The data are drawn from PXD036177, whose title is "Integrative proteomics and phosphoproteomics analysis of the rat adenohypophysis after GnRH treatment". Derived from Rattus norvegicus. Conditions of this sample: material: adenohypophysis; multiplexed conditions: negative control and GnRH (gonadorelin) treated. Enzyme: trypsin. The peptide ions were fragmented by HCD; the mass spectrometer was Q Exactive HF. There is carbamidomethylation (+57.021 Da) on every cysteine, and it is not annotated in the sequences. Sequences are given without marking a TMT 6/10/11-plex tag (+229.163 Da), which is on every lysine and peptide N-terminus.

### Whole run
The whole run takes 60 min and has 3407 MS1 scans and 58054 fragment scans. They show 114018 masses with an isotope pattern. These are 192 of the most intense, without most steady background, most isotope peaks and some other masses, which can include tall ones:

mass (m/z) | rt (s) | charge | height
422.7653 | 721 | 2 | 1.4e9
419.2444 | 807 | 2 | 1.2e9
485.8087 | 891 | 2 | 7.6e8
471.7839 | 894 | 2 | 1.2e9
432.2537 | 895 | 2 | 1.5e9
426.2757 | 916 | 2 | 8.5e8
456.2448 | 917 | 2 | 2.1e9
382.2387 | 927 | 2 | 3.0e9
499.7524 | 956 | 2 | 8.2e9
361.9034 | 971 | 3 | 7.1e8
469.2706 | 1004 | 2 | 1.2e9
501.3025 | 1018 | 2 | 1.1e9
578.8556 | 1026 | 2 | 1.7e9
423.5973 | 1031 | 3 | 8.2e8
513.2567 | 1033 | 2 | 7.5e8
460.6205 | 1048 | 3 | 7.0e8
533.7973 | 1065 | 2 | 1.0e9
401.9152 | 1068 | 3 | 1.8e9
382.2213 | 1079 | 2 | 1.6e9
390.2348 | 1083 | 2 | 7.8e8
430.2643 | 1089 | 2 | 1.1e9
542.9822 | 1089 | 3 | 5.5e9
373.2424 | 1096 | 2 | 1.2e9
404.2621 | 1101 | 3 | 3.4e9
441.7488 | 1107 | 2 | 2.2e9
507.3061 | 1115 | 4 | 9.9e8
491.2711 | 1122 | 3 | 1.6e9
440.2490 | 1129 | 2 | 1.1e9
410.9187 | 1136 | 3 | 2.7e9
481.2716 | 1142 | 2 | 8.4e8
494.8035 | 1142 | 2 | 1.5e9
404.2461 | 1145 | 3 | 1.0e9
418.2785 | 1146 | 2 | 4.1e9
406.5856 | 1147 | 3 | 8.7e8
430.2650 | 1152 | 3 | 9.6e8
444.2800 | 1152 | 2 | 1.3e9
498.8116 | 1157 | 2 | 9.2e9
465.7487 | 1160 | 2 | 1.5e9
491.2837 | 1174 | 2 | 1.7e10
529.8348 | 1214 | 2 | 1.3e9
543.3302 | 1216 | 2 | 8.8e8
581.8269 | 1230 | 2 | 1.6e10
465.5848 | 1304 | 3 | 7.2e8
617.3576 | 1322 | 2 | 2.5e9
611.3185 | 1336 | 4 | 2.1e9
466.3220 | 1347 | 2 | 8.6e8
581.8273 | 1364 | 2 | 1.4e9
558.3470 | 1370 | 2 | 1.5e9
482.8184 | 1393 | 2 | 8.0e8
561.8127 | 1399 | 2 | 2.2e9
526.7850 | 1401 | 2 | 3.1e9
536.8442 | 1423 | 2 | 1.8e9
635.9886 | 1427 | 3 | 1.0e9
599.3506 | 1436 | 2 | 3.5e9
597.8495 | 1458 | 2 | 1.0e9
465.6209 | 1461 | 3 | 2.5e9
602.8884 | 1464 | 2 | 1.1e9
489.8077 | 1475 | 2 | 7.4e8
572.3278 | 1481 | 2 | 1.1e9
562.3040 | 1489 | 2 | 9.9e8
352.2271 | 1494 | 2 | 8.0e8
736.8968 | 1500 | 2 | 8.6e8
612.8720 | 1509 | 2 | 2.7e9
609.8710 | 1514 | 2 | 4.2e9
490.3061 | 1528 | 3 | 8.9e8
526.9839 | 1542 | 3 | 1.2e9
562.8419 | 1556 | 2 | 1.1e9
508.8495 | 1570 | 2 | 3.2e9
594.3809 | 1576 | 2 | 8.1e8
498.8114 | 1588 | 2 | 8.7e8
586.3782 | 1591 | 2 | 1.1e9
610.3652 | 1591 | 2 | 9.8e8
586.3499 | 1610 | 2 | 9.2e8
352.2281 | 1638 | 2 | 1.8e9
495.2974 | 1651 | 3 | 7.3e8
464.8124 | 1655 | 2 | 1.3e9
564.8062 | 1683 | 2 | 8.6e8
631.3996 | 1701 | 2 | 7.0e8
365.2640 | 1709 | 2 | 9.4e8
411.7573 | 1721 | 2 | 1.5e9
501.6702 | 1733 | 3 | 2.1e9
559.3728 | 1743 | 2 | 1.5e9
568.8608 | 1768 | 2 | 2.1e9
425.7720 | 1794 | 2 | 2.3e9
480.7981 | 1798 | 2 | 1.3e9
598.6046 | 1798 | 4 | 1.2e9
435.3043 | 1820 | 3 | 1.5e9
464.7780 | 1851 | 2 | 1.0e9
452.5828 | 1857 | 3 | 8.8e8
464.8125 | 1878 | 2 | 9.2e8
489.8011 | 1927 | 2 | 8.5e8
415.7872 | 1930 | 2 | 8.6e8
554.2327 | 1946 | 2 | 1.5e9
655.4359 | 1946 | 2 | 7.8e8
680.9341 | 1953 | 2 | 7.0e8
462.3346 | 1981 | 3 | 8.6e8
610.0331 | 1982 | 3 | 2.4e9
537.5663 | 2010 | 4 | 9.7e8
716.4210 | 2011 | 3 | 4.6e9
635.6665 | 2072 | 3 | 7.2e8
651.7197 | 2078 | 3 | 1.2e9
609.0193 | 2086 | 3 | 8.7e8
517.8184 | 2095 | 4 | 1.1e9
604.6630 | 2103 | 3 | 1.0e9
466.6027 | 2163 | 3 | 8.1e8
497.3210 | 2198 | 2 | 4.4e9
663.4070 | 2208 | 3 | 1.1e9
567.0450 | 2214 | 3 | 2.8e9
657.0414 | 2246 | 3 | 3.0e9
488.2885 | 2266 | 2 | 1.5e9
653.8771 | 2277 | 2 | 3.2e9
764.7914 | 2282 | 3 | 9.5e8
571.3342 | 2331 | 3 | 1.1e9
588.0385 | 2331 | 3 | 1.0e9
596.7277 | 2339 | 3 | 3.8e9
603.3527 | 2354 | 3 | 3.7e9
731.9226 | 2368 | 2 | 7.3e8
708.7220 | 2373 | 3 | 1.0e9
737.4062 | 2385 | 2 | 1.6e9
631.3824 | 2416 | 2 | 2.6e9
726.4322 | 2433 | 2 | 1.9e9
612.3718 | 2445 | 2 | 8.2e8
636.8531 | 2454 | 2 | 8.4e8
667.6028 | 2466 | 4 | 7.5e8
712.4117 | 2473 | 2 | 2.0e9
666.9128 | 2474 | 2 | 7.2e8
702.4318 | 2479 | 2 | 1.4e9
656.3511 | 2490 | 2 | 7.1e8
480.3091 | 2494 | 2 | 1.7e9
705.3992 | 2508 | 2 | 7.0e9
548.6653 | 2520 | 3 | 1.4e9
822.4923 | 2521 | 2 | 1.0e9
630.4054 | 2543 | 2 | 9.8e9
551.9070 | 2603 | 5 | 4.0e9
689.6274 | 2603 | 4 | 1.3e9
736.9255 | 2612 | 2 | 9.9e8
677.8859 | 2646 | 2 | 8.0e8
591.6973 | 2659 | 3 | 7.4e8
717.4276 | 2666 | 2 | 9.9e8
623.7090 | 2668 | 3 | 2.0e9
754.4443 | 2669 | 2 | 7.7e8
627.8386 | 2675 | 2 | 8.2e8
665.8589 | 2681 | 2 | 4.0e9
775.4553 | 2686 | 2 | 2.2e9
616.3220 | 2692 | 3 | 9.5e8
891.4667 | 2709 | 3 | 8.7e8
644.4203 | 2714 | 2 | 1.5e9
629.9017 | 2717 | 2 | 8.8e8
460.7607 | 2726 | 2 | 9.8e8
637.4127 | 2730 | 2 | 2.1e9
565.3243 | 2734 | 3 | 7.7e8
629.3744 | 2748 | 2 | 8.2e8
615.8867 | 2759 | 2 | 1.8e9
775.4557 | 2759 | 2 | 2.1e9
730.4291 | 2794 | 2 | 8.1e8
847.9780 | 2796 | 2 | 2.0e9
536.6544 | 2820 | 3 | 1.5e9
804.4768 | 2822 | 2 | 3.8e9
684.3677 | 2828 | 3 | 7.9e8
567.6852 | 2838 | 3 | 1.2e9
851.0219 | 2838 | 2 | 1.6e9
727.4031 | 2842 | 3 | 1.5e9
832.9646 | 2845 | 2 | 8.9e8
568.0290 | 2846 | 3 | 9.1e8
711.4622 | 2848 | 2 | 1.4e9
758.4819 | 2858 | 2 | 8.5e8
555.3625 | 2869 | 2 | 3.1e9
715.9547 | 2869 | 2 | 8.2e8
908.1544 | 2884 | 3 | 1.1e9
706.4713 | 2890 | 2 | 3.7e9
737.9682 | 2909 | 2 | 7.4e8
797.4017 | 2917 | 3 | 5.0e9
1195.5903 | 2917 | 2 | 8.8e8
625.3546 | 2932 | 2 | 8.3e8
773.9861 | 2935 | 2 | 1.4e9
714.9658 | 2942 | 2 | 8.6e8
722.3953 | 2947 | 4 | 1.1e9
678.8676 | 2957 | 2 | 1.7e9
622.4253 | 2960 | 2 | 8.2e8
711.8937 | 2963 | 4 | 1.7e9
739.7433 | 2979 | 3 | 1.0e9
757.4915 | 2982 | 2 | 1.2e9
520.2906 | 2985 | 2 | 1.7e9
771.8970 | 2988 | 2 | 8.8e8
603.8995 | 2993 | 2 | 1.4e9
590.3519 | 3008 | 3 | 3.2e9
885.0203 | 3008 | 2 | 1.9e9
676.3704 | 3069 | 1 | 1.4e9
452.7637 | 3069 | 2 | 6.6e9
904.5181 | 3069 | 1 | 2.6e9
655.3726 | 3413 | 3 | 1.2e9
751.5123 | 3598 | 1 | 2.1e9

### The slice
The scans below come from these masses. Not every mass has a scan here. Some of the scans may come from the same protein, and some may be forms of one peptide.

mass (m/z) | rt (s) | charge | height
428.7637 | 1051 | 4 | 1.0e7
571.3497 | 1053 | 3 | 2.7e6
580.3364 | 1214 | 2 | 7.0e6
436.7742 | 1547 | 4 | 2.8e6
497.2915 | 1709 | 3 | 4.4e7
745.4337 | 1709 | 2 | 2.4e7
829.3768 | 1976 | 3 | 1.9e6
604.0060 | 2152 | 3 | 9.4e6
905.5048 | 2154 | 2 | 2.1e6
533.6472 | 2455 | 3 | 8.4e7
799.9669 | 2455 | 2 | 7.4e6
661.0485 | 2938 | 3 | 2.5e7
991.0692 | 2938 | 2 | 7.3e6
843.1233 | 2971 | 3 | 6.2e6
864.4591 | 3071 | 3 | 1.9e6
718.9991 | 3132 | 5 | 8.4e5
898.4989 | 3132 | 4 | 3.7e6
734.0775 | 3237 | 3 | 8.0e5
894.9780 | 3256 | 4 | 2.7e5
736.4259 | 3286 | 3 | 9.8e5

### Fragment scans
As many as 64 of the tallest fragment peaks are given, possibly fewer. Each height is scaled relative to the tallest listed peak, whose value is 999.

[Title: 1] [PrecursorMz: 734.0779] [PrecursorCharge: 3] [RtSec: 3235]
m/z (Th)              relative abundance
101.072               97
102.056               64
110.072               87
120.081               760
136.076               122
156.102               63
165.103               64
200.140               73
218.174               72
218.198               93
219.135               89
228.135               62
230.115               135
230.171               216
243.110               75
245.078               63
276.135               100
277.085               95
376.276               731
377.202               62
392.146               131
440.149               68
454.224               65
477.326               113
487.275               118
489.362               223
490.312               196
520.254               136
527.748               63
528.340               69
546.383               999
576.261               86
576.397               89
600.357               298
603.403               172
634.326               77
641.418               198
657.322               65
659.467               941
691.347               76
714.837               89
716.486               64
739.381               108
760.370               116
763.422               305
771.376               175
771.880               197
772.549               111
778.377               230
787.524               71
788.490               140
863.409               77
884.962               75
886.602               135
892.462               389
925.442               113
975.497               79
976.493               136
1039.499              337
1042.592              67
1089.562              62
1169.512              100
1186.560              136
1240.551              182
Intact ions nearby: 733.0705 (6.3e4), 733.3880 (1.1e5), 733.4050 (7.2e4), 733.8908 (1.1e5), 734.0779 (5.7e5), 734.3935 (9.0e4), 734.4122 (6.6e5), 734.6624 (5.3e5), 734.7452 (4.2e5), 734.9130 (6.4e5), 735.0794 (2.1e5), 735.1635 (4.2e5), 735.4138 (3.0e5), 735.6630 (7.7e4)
Marked peaks:
376.276,y1 +K
489.362,y2 +I
546.383,y3 +G
659.467,y4 +L
772.549,y5 +I
886.602,y6 +N
487.275,b2 +EQ
600.357,b3 +L
763.422,b4 +Y
892.462,b5 +E
1039.499,b6 +M[+15.9949]
1186.560,b7 +F
975.497,b6-CH4SO
200.140,int NI-CO
228.135,int NI
243.110,int QN
276.135,int FQ
277.085,int EM[+15.9949]
440.149,int YEM[+15.9949]
101.072,immonium Q
102.056,immonium E
120.081,immonium F
136.076,immonium Y
230.171,intact tag
Peptide: EQLYEM[+15.9949]FQNILGIK (high, 99%)

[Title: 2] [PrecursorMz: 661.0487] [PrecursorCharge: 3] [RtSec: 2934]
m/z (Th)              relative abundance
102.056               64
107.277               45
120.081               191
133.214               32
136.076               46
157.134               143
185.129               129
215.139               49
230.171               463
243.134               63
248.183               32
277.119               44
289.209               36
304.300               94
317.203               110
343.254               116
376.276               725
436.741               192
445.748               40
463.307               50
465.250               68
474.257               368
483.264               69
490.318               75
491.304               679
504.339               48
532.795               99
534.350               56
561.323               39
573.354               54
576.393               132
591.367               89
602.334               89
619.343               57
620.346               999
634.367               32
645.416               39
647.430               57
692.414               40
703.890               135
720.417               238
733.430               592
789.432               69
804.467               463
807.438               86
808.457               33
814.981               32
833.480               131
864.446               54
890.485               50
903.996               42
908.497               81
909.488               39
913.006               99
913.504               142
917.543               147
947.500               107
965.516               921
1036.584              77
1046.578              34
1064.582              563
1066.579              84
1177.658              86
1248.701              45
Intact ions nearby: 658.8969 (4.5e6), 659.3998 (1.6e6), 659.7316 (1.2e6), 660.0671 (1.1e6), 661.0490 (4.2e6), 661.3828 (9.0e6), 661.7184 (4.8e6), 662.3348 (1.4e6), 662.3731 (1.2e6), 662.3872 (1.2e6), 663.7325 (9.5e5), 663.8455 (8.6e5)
Marked peaks:
376.276,y1 +K
491.304,y2 +D
620.346,y3 +E
733.430,y4 +L
804.467,y5 +A
917.543,y6 +L
343.254,b1 +L
490.318,b2 +F
591.367,b3 +T
720.417,b4 +E
807.438,b5 +S
908.497,b6 +T
965.516,b7 +G
1064.582,b8 +V
1177.658,b9 +L
1248.701,b10 +A
602.334,y3-H2O
573.354,b3-H2O
789.432,b5-H2O
890.485,b6-H2O
947.500,b7-H2O
1046.578,b8-H2O
692.414,a4
1036.584,a8
157.134,int LA-CO
185.129,int LA
215.139,int LE-CO
243.134,int LE
102.056,immonium E
120.081,immonium F
230.171,intact tag
Peptide: LFTESTGVLALEDK (high, 99%)

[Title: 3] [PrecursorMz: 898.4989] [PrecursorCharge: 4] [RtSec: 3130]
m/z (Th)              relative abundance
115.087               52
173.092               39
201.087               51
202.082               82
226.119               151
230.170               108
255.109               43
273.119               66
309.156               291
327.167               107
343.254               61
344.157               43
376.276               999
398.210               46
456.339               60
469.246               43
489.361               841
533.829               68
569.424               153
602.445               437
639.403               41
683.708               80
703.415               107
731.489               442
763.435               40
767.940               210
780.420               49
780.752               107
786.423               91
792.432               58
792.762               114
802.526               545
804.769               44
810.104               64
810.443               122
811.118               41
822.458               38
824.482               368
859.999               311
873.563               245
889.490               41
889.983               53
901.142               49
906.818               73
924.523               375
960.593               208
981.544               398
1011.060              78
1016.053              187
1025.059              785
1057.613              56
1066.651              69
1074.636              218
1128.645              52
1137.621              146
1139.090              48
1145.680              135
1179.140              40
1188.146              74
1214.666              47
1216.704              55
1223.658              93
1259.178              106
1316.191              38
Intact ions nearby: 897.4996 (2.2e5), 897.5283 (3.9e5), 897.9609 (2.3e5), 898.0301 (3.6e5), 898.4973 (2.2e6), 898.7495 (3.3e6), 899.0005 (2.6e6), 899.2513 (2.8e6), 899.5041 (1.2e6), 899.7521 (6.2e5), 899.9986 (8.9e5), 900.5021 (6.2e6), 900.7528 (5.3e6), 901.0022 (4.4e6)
Marked peaks:
376.276,y1 +K
489.361,y2 +L
602.445,y3 +L
731.489,y4 +E
802.526,y5 +A
873.563,y6 +A
960.593,y7 +S
1074.636,y8 +N
1145.680,y9 +A
1216.704,y10 +A
343.254,b1 +L
456.339,b2 +L
569.424,b3 +I
1066.651,b7
533.829,b7 2+
703.415,b10 2+ +PLE
767.940,b11 2+ +E
824.482,b12 2+ +I
859.999,b13 2+ +A
924.523,b14 2+ +E
981.544,b15 2+ +N
1025.059,b16 2+ +S
1137.621,b18 2+ +PQ
1188.146,b19 2+ +T
1223.658,b20 2+ +A
1259.178,b21 2+ +A
1316.191,b22 2+ +N
1057.613,y8-NH3
1128.645,y9-NH3
1016.053,b16-H2O 2+
1179.140,b19-H2O 2+
173.092,int TA
201.087,int AE
202.082,int NS
226.119,int PQ
255.109,int ANS-H2O
273.119,int ANS
309.156,int PQT-H2O
327.167,int PQT
344.157,int AANS
230.170,intact tag
Peptide: LLIPERDPLEEIAENSPQTAANSAAELLK (high, 99%)

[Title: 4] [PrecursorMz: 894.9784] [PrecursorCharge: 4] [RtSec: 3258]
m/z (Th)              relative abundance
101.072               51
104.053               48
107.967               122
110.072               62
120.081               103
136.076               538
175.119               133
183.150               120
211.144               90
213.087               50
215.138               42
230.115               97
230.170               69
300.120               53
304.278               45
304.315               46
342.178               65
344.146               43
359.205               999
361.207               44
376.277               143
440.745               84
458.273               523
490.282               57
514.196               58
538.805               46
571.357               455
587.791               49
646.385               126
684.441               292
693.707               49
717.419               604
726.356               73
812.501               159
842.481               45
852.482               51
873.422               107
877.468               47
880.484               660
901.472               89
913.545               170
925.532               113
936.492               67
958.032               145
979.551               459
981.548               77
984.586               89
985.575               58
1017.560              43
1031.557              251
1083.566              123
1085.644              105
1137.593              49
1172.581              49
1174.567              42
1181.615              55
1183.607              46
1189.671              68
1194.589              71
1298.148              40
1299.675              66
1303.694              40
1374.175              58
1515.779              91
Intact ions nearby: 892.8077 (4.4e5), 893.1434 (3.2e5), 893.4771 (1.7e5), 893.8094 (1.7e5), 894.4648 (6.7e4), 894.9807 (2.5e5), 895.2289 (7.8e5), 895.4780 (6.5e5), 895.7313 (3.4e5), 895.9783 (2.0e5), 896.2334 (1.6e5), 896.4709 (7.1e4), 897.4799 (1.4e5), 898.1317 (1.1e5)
Marked peaks:
175.119,y1 +R
359.205,y3 +PS
458.273,y4 +V
571.357,y5 +L
684.441,y6 +L
812.501,y7 +Q
913.545,y8 +T
984.586,y9 +A
1085.644,y10 +T
1303.694,y12 +SM
1515.779,y14 +PD
1194.589,y21 2+
1299.675,y23 2+ +PL
361.207,b1 +M
646.385,b4 +ITA
717.419,b5 +A
880.484,b6 +Y
979.551,b7 +V
1189.671,b9 +PL
901.472,b14 2+
958.032,b15 2+ +L
1031.557,b16 2+ +F
1137.593,b18 2+ +PD
342.178,y3-NH3
936.492,y17-H2O 2+
1172.581,b19-NH3 2+
1374.175,b23-H2O 2+
852.482,a6
183.150,int PL-CO
211.144,int PL
213.087,int PD
215.138,int IT
230.115,int TQ
300.120,int PDS
726.356,int PTYHNL
101.072,immonium Q
104.053,immonium M
110.072,immonium H
120.081,immonium F
136.076,immonium Y
230.170,intact tag
Peptide: MITAAYVPLPTYHNLFPDSMTATQLLVPSR (high, 99%)

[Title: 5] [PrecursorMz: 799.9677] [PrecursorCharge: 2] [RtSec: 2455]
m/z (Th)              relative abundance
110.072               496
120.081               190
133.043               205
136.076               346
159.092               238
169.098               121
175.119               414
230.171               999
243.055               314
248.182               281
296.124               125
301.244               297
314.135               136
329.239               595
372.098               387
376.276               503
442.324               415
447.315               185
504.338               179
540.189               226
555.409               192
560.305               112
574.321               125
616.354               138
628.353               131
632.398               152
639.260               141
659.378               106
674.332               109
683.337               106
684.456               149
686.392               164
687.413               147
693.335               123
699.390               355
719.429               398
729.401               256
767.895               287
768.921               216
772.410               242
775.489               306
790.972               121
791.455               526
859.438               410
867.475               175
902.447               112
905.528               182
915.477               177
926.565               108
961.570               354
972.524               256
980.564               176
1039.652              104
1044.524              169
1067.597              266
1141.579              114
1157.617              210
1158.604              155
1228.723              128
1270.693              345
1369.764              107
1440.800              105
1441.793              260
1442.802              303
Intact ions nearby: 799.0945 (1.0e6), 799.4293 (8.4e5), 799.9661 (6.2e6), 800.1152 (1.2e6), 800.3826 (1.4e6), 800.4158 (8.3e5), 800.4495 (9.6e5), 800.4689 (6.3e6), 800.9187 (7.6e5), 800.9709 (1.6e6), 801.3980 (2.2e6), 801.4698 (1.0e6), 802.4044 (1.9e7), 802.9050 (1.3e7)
Marked peaks:
175.119,y1 +R
560.305,y4 +THF
915.477,y7 +NQI
1044.524,y8 +E
1157.617,y9 +L
1270.693,y10 +L
329.239,b1 +V
442.324,b2 +L
555.409,b3 +L
684.456,b4 +E
926.565,b6 +NQ
1039.652,b7 +I
301.244,a1
790.972,p-H2O 2+
791.455,p-NH3 2+
110.072,immonium H
120.081,immonium F
230.171,intact tag
Peptide: VLLENQITHFR (high, 99%)

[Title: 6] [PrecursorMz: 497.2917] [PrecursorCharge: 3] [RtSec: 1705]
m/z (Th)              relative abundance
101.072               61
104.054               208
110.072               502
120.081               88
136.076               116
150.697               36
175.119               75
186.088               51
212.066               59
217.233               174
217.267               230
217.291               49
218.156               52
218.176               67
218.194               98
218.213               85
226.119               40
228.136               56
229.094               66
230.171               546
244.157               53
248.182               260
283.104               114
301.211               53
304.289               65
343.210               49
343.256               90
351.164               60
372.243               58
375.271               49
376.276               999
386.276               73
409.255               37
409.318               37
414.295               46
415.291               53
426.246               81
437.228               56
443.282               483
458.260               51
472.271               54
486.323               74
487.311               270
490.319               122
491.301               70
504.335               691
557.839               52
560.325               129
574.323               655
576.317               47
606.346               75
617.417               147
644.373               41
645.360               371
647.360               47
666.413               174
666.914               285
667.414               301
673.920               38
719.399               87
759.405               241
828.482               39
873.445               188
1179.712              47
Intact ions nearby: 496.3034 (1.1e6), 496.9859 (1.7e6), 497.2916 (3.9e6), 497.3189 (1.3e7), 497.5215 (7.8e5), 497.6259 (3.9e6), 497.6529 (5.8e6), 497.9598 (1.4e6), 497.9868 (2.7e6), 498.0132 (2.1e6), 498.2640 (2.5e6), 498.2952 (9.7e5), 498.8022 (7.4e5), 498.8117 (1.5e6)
Marked peaks:
376.276,y1 +K
504.335,y2 +Q
617.417,y3 +L
301.211,b1 +A
372.243,b2 +A
443.282,b3 +A
574.323,b4 +M
645.360,b5 +A
759.405,b6 +N
873.445,b7 +N
486.323,y2-H2O
487.311,y2-NH3
244.157,y2-NH3 2+
828.482,y5-NH3
415.291,a3
186.088,int AN
228.136,int NL
229.094,int NN
101.072,immonium Q
104.054,immonium M
230.171,intact tag
Peptide: AAAMANNLQK (high, 99%)

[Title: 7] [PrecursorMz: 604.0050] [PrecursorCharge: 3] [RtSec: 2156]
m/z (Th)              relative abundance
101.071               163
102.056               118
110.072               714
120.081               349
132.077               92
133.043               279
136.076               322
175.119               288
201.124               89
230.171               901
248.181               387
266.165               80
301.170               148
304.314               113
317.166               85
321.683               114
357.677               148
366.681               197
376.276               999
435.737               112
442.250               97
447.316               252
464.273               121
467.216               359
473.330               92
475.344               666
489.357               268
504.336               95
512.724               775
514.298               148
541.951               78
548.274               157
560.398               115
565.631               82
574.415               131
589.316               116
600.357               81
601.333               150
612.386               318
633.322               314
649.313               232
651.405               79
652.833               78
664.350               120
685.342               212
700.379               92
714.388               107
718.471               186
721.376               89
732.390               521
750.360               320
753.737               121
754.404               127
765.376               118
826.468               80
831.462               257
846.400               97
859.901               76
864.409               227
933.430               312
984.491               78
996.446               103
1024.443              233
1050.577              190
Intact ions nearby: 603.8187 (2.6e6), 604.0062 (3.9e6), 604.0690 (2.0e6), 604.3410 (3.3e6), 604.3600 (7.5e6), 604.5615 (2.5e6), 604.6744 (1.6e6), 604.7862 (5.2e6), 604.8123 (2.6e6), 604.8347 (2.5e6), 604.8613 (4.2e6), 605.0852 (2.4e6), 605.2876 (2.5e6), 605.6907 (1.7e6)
Marked peaks:
376.276,y1 +K
475.344,y2 +V
574.415,y3 +V
718.471,y5 +GS
633.322,b4
732.390,b5 +V
831.462,b6 +V
714.388,b5-H2O
133.043,immonium C(cam)
230.171,intact tag
Peptide: SNMAVVTCGSVVK (high, 99%)

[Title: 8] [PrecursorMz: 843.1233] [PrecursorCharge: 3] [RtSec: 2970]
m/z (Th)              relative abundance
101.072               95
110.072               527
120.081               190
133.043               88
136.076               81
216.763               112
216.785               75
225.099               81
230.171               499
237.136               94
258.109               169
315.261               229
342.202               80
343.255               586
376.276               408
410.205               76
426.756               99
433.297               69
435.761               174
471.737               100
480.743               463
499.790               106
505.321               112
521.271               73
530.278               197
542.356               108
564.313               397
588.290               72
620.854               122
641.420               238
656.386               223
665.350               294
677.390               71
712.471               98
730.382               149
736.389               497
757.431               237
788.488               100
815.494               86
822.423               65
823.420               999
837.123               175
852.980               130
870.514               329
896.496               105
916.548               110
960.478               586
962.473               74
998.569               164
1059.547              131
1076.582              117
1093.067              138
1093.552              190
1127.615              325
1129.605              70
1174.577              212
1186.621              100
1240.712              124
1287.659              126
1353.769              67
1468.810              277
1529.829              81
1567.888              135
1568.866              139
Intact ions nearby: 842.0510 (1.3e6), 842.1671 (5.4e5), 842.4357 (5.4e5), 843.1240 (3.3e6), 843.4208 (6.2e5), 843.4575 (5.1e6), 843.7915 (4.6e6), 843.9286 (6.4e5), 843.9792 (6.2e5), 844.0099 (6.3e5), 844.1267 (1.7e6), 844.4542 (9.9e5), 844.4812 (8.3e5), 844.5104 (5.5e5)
Marked peaks:
376.276,y1 +K
505.321,y2 +E
665.350,y3 +C
736.389,y4 +A
823.420,y5 +S
960.478,y6 +H
480.743,y6 2+
1059.547,y7 +V
530.278,y7 2+
1174.577,y8 +D
1287.659,y9 +L
1093.067,y17 2+
343.255,b1 +L
656.386,b4 +PTD
757.431,b5 +T
870.514,b6 +L
998.569,b7 +Q
1127.615,b8 +E
1240.712,b9 +L
1353.769,b10 +L
1468.810,b11 +D
1567.888,b12 +V
852.980,b13 2+ +H
896.496,b14 2+ +S
471.737,y6-H2O 2+
521.271,y7-H2O 2+
315.261,a1
837.123,p-H2O 3+
225.099,int HS
237.136,int VH
258.109,int QE
342.202,int LLD
101.072,immonium Q
110.072,immonium H
133.043,immonium C(cam)
230.171,intact tag
Peptide: LPTDTLQELLDVHSACEK (high, 99%)

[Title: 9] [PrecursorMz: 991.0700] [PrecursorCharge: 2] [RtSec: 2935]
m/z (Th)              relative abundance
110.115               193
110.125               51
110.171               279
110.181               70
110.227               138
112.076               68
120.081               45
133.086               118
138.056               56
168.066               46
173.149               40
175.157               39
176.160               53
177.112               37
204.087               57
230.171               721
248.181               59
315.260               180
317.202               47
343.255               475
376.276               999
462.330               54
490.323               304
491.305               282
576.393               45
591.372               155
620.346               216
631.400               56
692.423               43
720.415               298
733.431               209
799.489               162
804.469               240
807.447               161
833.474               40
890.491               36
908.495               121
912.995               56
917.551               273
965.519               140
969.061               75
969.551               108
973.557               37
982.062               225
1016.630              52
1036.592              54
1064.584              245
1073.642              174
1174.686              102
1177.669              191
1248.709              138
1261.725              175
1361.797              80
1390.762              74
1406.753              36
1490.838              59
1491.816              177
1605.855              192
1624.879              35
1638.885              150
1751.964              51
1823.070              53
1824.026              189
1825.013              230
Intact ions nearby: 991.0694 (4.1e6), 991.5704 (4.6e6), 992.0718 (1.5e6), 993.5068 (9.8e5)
The same neutral mass as scan 2, at another charge and at about the same time. The peaks in common include that scan's b9, b10, y1, y2, y3, y4, y5 and y6.
Marked peaks:
376.276,y1 +K
491.305,y2 +D
620.346,y3 +E
733.431,y4 +L
804.469,y5 +A
917.551,y6 +L
1016.630,y7 +V
1073.642,y8 +G
1174.686,y9 +T
1261.725,y10 +S
1390.762,y11 +E
1491.816,y12 +T
1638.885,y13 +F
343.255,b1 +L
490.323,b2 +F
591.372,b3 +T
720.415,b4 +E
807.447,b5 +S
908.495,b6 +T
965.519,b7 +G
1064.584,b8 +V
1177.669,b9 +L
1248.709,b10 +A
1361.797,b11 +L
1490.838,b12 +E
1605.855,b13 +D
890.491,b6-H2O
315.260,a1
462.330,a2
692.423,a4
1036.592,a8
982.062,p-H2O 2+
120.081,immonium F
230.171,intact tag
Peptide: LFTESTGVLALEDK (high, 99%)

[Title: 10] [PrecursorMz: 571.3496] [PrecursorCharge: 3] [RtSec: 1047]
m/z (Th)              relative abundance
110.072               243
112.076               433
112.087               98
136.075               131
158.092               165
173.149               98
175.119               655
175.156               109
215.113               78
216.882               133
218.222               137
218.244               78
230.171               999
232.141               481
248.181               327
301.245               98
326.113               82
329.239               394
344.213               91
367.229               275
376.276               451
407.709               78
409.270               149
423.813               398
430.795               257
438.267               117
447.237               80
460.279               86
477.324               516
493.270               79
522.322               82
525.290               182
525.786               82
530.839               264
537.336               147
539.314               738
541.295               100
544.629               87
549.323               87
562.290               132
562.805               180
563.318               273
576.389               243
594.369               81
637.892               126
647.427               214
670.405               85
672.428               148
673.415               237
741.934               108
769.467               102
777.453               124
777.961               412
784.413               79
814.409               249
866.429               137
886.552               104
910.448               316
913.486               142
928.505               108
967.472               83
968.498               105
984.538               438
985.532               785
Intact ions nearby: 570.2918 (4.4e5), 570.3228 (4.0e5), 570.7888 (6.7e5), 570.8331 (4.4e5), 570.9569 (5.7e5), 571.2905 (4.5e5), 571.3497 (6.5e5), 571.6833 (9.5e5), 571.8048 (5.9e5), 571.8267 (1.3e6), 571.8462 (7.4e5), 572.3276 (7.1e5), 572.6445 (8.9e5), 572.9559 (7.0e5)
Marked peaks:
376.276,y1 +K
423.813,y3 2+ +IK
594.369,y6 2+ +PED
637.892,y7 2+ +S
673.415,y8 2+ +A
367.229,b1 +H
438.267,b2 +A
525.290,b3 +S
866.429,b6 +PED
537.336,y5-NH3 2+
110.072,immonium H
230.171,intact tag
Peptide: HASPEDIKK (high, 98%)

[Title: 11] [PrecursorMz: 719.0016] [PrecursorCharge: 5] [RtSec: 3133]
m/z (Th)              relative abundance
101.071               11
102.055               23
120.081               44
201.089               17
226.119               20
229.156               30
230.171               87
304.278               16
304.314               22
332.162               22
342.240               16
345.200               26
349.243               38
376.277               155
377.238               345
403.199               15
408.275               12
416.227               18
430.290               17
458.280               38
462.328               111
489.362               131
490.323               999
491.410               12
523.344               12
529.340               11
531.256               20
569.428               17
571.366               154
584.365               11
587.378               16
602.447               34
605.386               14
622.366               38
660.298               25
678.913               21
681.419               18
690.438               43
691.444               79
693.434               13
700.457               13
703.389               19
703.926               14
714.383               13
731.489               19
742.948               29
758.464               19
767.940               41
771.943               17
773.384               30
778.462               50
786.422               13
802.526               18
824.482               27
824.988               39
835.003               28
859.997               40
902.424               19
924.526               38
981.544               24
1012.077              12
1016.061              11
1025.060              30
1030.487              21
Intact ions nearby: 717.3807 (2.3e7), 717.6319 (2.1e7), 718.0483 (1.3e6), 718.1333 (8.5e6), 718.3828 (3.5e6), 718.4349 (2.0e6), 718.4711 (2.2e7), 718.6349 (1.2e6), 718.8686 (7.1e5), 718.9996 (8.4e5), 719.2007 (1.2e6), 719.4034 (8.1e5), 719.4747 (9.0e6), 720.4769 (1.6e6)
The same neutral mass as scan 3, in a different charge state and at about the same time. Shared peaks include that scan's b14 2+, b15 2+, b16 2+, y1, y2, y3, y4 and y5.
Marked peaks:
376.277,y1 +K
489.362,y2 +L
602.447,y3 +L
731.489,y4 +E
802.526,y5 +A
771.943,y13 2+
569.428,b3 +LLI
767.940,b11 2+
824.482,b12 2+ +I
859.997,b13 2+ +A
924.526,b14 2+ +E
981.544,b15 2+ +N
1025.060,b16 2+ +S
1016.061,b16-H2O 2+
101.071,immonium Q
102.055,immonium E
230.171,intact tag
824.988,b12 2+ isotope
Peptide: LLIPERDPLEEIAENSPQTAANSAAELLK (fairly high, 90%)

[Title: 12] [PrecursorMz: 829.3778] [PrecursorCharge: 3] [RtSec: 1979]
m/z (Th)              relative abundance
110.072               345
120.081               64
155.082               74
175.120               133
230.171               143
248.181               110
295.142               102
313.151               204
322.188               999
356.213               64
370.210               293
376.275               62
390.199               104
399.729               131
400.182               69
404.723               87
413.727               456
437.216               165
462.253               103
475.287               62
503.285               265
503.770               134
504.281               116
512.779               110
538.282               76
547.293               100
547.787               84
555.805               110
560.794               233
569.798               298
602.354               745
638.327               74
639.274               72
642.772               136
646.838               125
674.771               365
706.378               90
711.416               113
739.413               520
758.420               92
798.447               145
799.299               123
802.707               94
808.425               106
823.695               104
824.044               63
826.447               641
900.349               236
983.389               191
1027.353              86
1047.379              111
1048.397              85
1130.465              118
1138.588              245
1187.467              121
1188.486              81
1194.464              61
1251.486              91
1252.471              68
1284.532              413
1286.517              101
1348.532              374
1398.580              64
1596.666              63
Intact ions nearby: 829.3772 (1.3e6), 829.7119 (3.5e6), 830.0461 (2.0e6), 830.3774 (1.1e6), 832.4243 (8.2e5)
Marked peaks:
175.120,y1 +R
322.188,y2 +F
437.216,y3 +D
639.274,y5 +SD
799.299,y6 +C
900.349,y7 +T
1047.379,y8 +M[+15.9949]
1194.464,y9 +F
1251.486,y10 +G
1348.532,y11 +P
674.771,y11 2+
390.199,b1 +C
503.285,b2 +I
602.354,b3 +V
739.413,b4 +H
370.210,b4 2+
826.447,b5 +S
413.727,b5 2+
462.253,b6 2+ +P
512.779,b7 2+ +T
1138.588,b8 +N
569.798,b8 2+
646.838,b10 2+ +PG
983.389,y8-CH4SO
1130.465,y9-CH4SO
1284.532,y11-CH4SO
642.772,y11-CH4SO 2+
1398.580,y12-CH4SO
404.723,b5-H2O 2+
503.770,b7-H2O 2+
560.794,b8-H2O 2+
638.327,b10-NH3 2+
475.287,a2
711.416,a4
798.447,a5
823.695,p-NH3 3+
155.082,int PG
295.142,int PTN-H2O
313.151,int PTN
400.182,int SPTN
110.072,immonium H
120.081,immonium F
230.171,intact tag
Peptide: CIVHSPTNPGFM[+15.9949]TCSDDFR (high, 99%)

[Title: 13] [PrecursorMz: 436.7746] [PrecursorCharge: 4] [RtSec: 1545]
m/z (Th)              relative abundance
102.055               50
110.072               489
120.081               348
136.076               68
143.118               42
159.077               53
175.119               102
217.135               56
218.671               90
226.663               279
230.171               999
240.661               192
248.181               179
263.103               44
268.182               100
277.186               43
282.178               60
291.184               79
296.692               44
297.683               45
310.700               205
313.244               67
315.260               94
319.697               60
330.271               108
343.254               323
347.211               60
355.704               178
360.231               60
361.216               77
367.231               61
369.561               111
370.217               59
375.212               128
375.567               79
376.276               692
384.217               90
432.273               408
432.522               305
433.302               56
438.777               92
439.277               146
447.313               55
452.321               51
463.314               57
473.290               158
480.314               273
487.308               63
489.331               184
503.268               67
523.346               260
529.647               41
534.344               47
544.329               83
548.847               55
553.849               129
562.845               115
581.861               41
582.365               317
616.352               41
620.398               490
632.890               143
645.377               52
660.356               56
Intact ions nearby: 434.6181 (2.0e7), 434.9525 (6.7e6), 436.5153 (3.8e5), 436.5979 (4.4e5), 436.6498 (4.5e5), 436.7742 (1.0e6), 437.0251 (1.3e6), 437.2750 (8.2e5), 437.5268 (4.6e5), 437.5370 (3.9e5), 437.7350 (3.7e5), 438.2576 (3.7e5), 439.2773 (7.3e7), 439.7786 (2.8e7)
Marked peaks:
376.276,y1 +K
523.346,y2 +F
620.398,y3 +P
310.700,y3 2+
489.331,y4 2+ +K
553.849,y5 2+ +E
582.365,y6 2+ +G
632.890,y7 2+ +T
343.254,b1 +I
480.314,b2 +H
240.661,b2 2+
291.184,b3 2+ +T
319.697,b4 2+ +G
384.217,b5 2+ +E
562.845,b6 2+ +K
375.567,b6 3+
282.178,b3-H2O 2+
375.212,b5-H2O 2+
315.260,a1
452.321,a2
432.273,p-H2O 4+
432.522,p-NH3 4+
159.077,int TG
487.308,int EK
544.329,int GEK
645.377,int TGEK
102.055,immonium E
110.072,immonium H
120.081,immonium F
230.171,intact tag
Peptide: IHTGEKPFK (low, 50%) / LHTGEKPFK (low, 50%)
Leucine and isoleucine cannot be told apart here.

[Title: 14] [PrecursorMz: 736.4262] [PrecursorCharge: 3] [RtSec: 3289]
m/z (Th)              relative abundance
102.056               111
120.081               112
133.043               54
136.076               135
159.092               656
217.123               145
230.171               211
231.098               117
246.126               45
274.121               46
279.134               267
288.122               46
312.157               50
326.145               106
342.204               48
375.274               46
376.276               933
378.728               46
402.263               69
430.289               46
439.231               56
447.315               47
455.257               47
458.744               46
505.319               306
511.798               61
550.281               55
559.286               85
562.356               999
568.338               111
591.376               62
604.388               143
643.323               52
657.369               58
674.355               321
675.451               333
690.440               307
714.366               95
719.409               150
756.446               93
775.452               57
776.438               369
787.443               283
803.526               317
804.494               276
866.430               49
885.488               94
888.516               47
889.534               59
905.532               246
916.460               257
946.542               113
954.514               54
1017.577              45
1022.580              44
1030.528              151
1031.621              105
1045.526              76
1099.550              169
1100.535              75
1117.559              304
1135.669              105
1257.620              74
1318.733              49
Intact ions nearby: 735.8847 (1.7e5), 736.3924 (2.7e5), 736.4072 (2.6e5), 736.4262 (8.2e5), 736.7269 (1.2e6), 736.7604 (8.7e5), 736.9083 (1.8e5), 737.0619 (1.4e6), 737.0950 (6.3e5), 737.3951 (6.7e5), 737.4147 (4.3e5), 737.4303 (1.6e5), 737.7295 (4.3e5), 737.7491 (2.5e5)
Marked peaks:
376.276,y1 +K
505.319,y2 +E
604.388,y3 +V
719.409,y4 +D
776.438,y5 +G
946.542,y7 +GL
591.376,b3 +FTL
690.440,b4 +V
803.526,b5 +L
1031.621,b7 +LD
1318.733,b10 +TEG
288.122,int TEG
342.204,int LLD
102.056,immonium E
120.081,immonium F
230.171,intact tag
Peptide: FTLVLLDTEGLGDVEK (high, 99%)

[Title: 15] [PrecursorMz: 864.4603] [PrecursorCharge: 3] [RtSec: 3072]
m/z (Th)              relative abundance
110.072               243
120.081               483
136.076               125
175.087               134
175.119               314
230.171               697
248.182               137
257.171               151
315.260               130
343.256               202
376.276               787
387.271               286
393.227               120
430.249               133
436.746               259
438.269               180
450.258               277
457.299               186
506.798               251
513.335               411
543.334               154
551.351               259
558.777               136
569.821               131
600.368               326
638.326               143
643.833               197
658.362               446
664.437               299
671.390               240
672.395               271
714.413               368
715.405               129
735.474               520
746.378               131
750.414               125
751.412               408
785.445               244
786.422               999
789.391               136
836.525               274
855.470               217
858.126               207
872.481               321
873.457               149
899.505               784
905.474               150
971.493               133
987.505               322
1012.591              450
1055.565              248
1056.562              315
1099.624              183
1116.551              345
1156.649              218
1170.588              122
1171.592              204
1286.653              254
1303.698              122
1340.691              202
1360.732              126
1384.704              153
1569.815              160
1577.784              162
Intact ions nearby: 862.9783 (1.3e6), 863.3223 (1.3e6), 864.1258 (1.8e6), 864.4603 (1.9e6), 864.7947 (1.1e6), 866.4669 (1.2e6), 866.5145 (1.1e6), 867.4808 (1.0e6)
Marked peaks:
376.276,y1 +K
513.335,y2 +H
257.171,y2 2+
600.368,y3 +S
714.413,y4 +N
785.445,y5 +A
393.227,y5 2+
872.481,y6 +S
436.746,y6 2+
987.505,y7 +D
1116.551,y8 +E
558.777,y8 2+
1286.653,y10 +GL
643.833,y10 2+
1577.784,y13 +SGF
789.391,y13 2+
430.249,b2 +AE
543.334,b3 +L
658.362,b4 +D
786.422,b5 +Q
899.505,b6 +L
1012.591,b7 +L
1099.624,b8 +S
1156.649,b9 +G
1303.698,b10 +F
1360.732,b11 +G
858.126,p-NH3 3+
110.072,immonium H
120.081,immonium F
230.171,intact tag
Peptide: AELDQLLSGFGLEDSANSHK selected as M+2 (high, 99%)

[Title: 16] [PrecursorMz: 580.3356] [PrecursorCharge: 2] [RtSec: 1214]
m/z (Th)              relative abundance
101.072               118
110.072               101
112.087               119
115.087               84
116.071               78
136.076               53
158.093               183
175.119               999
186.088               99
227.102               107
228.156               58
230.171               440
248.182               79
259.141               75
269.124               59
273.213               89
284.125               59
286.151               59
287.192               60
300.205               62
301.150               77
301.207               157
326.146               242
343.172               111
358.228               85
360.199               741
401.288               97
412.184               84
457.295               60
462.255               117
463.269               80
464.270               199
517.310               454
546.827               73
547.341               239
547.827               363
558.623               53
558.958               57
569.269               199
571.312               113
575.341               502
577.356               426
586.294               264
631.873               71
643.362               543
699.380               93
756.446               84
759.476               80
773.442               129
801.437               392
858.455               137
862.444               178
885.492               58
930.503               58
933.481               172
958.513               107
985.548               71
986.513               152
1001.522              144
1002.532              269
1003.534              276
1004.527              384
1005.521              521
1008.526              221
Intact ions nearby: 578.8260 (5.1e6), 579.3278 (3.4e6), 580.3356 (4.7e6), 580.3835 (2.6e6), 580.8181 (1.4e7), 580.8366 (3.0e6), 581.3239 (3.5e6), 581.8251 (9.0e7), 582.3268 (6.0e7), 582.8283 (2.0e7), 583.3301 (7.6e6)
Marked peaks:
175.119,y1 +R
517.310,y4 +LQT
287.192,b1 +G
358.228,b2 +A
457.295,b3 +V
643.362,b5 +AD
756.446,b6 +L
985.548,b8 +QT
158.093,y1-NH3
259.141,y2-NH3
101.072,immonium Q
112.087,immonium R-NH3
230.171,intact tag
Peptide: GAVADLQTR (high, 99%)

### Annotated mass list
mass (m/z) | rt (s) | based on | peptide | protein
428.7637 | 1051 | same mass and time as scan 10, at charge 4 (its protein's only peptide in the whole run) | HASPEDIKK | Dnajb6 (rests on one peptide)
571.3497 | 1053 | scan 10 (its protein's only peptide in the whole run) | HASPEDIKK | Dnajb6 (rests on one peptide)
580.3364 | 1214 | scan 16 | GAVADLQTR | Rbm39
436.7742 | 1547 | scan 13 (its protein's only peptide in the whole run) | IHTGEKPFK (I or L uncertain) | Znf235-ps1 (rests on one peptide)
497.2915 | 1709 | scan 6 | AAAMANNLQK | Rbm39
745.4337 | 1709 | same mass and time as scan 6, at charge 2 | AAAMANNLQK | Rbm39
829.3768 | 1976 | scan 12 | CIVHSPTNPGFM[+15.9949]TCSDDFR | Cstf1
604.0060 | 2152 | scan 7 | SNMAVVTCGSVVK | Sdf2
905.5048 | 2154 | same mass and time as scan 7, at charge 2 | SNMAVVTCGSVVK | Sdf2
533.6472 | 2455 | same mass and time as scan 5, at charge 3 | VLLENQITHFR | Cadps
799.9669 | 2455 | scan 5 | VLLENQITHFR | Cadps
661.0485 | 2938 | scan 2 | LFTESTGVLALEDK | Cadps
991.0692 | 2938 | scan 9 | LFTESTGVLALEDK | Cadps
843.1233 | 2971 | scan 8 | LPTDTLQELLDVHSACEK | Gbp7
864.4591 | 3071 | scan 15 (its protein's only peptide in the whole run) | AELDQLLSGFGLEDSANSHK selected as M+2 | Tns3 (rests on one peptide)
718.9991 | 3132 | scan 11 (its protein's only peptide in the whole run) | LLIPERDPLEEIAENSPQTAANSAAELLK | Tns3 (rests on one peptide)
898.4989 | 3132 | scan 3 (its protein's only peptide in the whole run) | LLIPERDPLEEIAENSPQTAANSAAELLK | Tns3 (rests on one peptide)
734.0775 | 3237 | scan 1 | EQLYEM[+15.9949]FQNILGIK | Cadps
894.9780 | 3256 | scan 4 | MITAAYVPLPTYHNLFPDSMTATQLLVPSR | Rbm39
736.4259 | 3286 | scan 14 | FTLVLLDTEGLGDVEK | Gbp7

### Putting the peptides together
- Scans 1, 2, 5 and 9: 3 peptides of Calcium-dependent secretion activator 1 (Cadps, Q62717). These scans cover residues 269-282, 460-473 and 786-796 of its 1289 residues.
- Scans 3, 11 and 15: 2 peptides of Tensin 3 (Tns3, A0A8I6A502). These scans cover residues 574-593 and 1428-1456 of its 1595 residues.
- Scans 4, 6 and 16: 3 peptides of RNA-binding protein 39 (Rbm39, Q5BJP4). These scans cover residues 235-244, 388-396 and 494-523 of its 524 residues.
- Scans 8 and 14: 2 peptides of RCG28487 (Gbp7, A6HW64). These scans cover residues 91-106 and 344-361 of its 627 residues.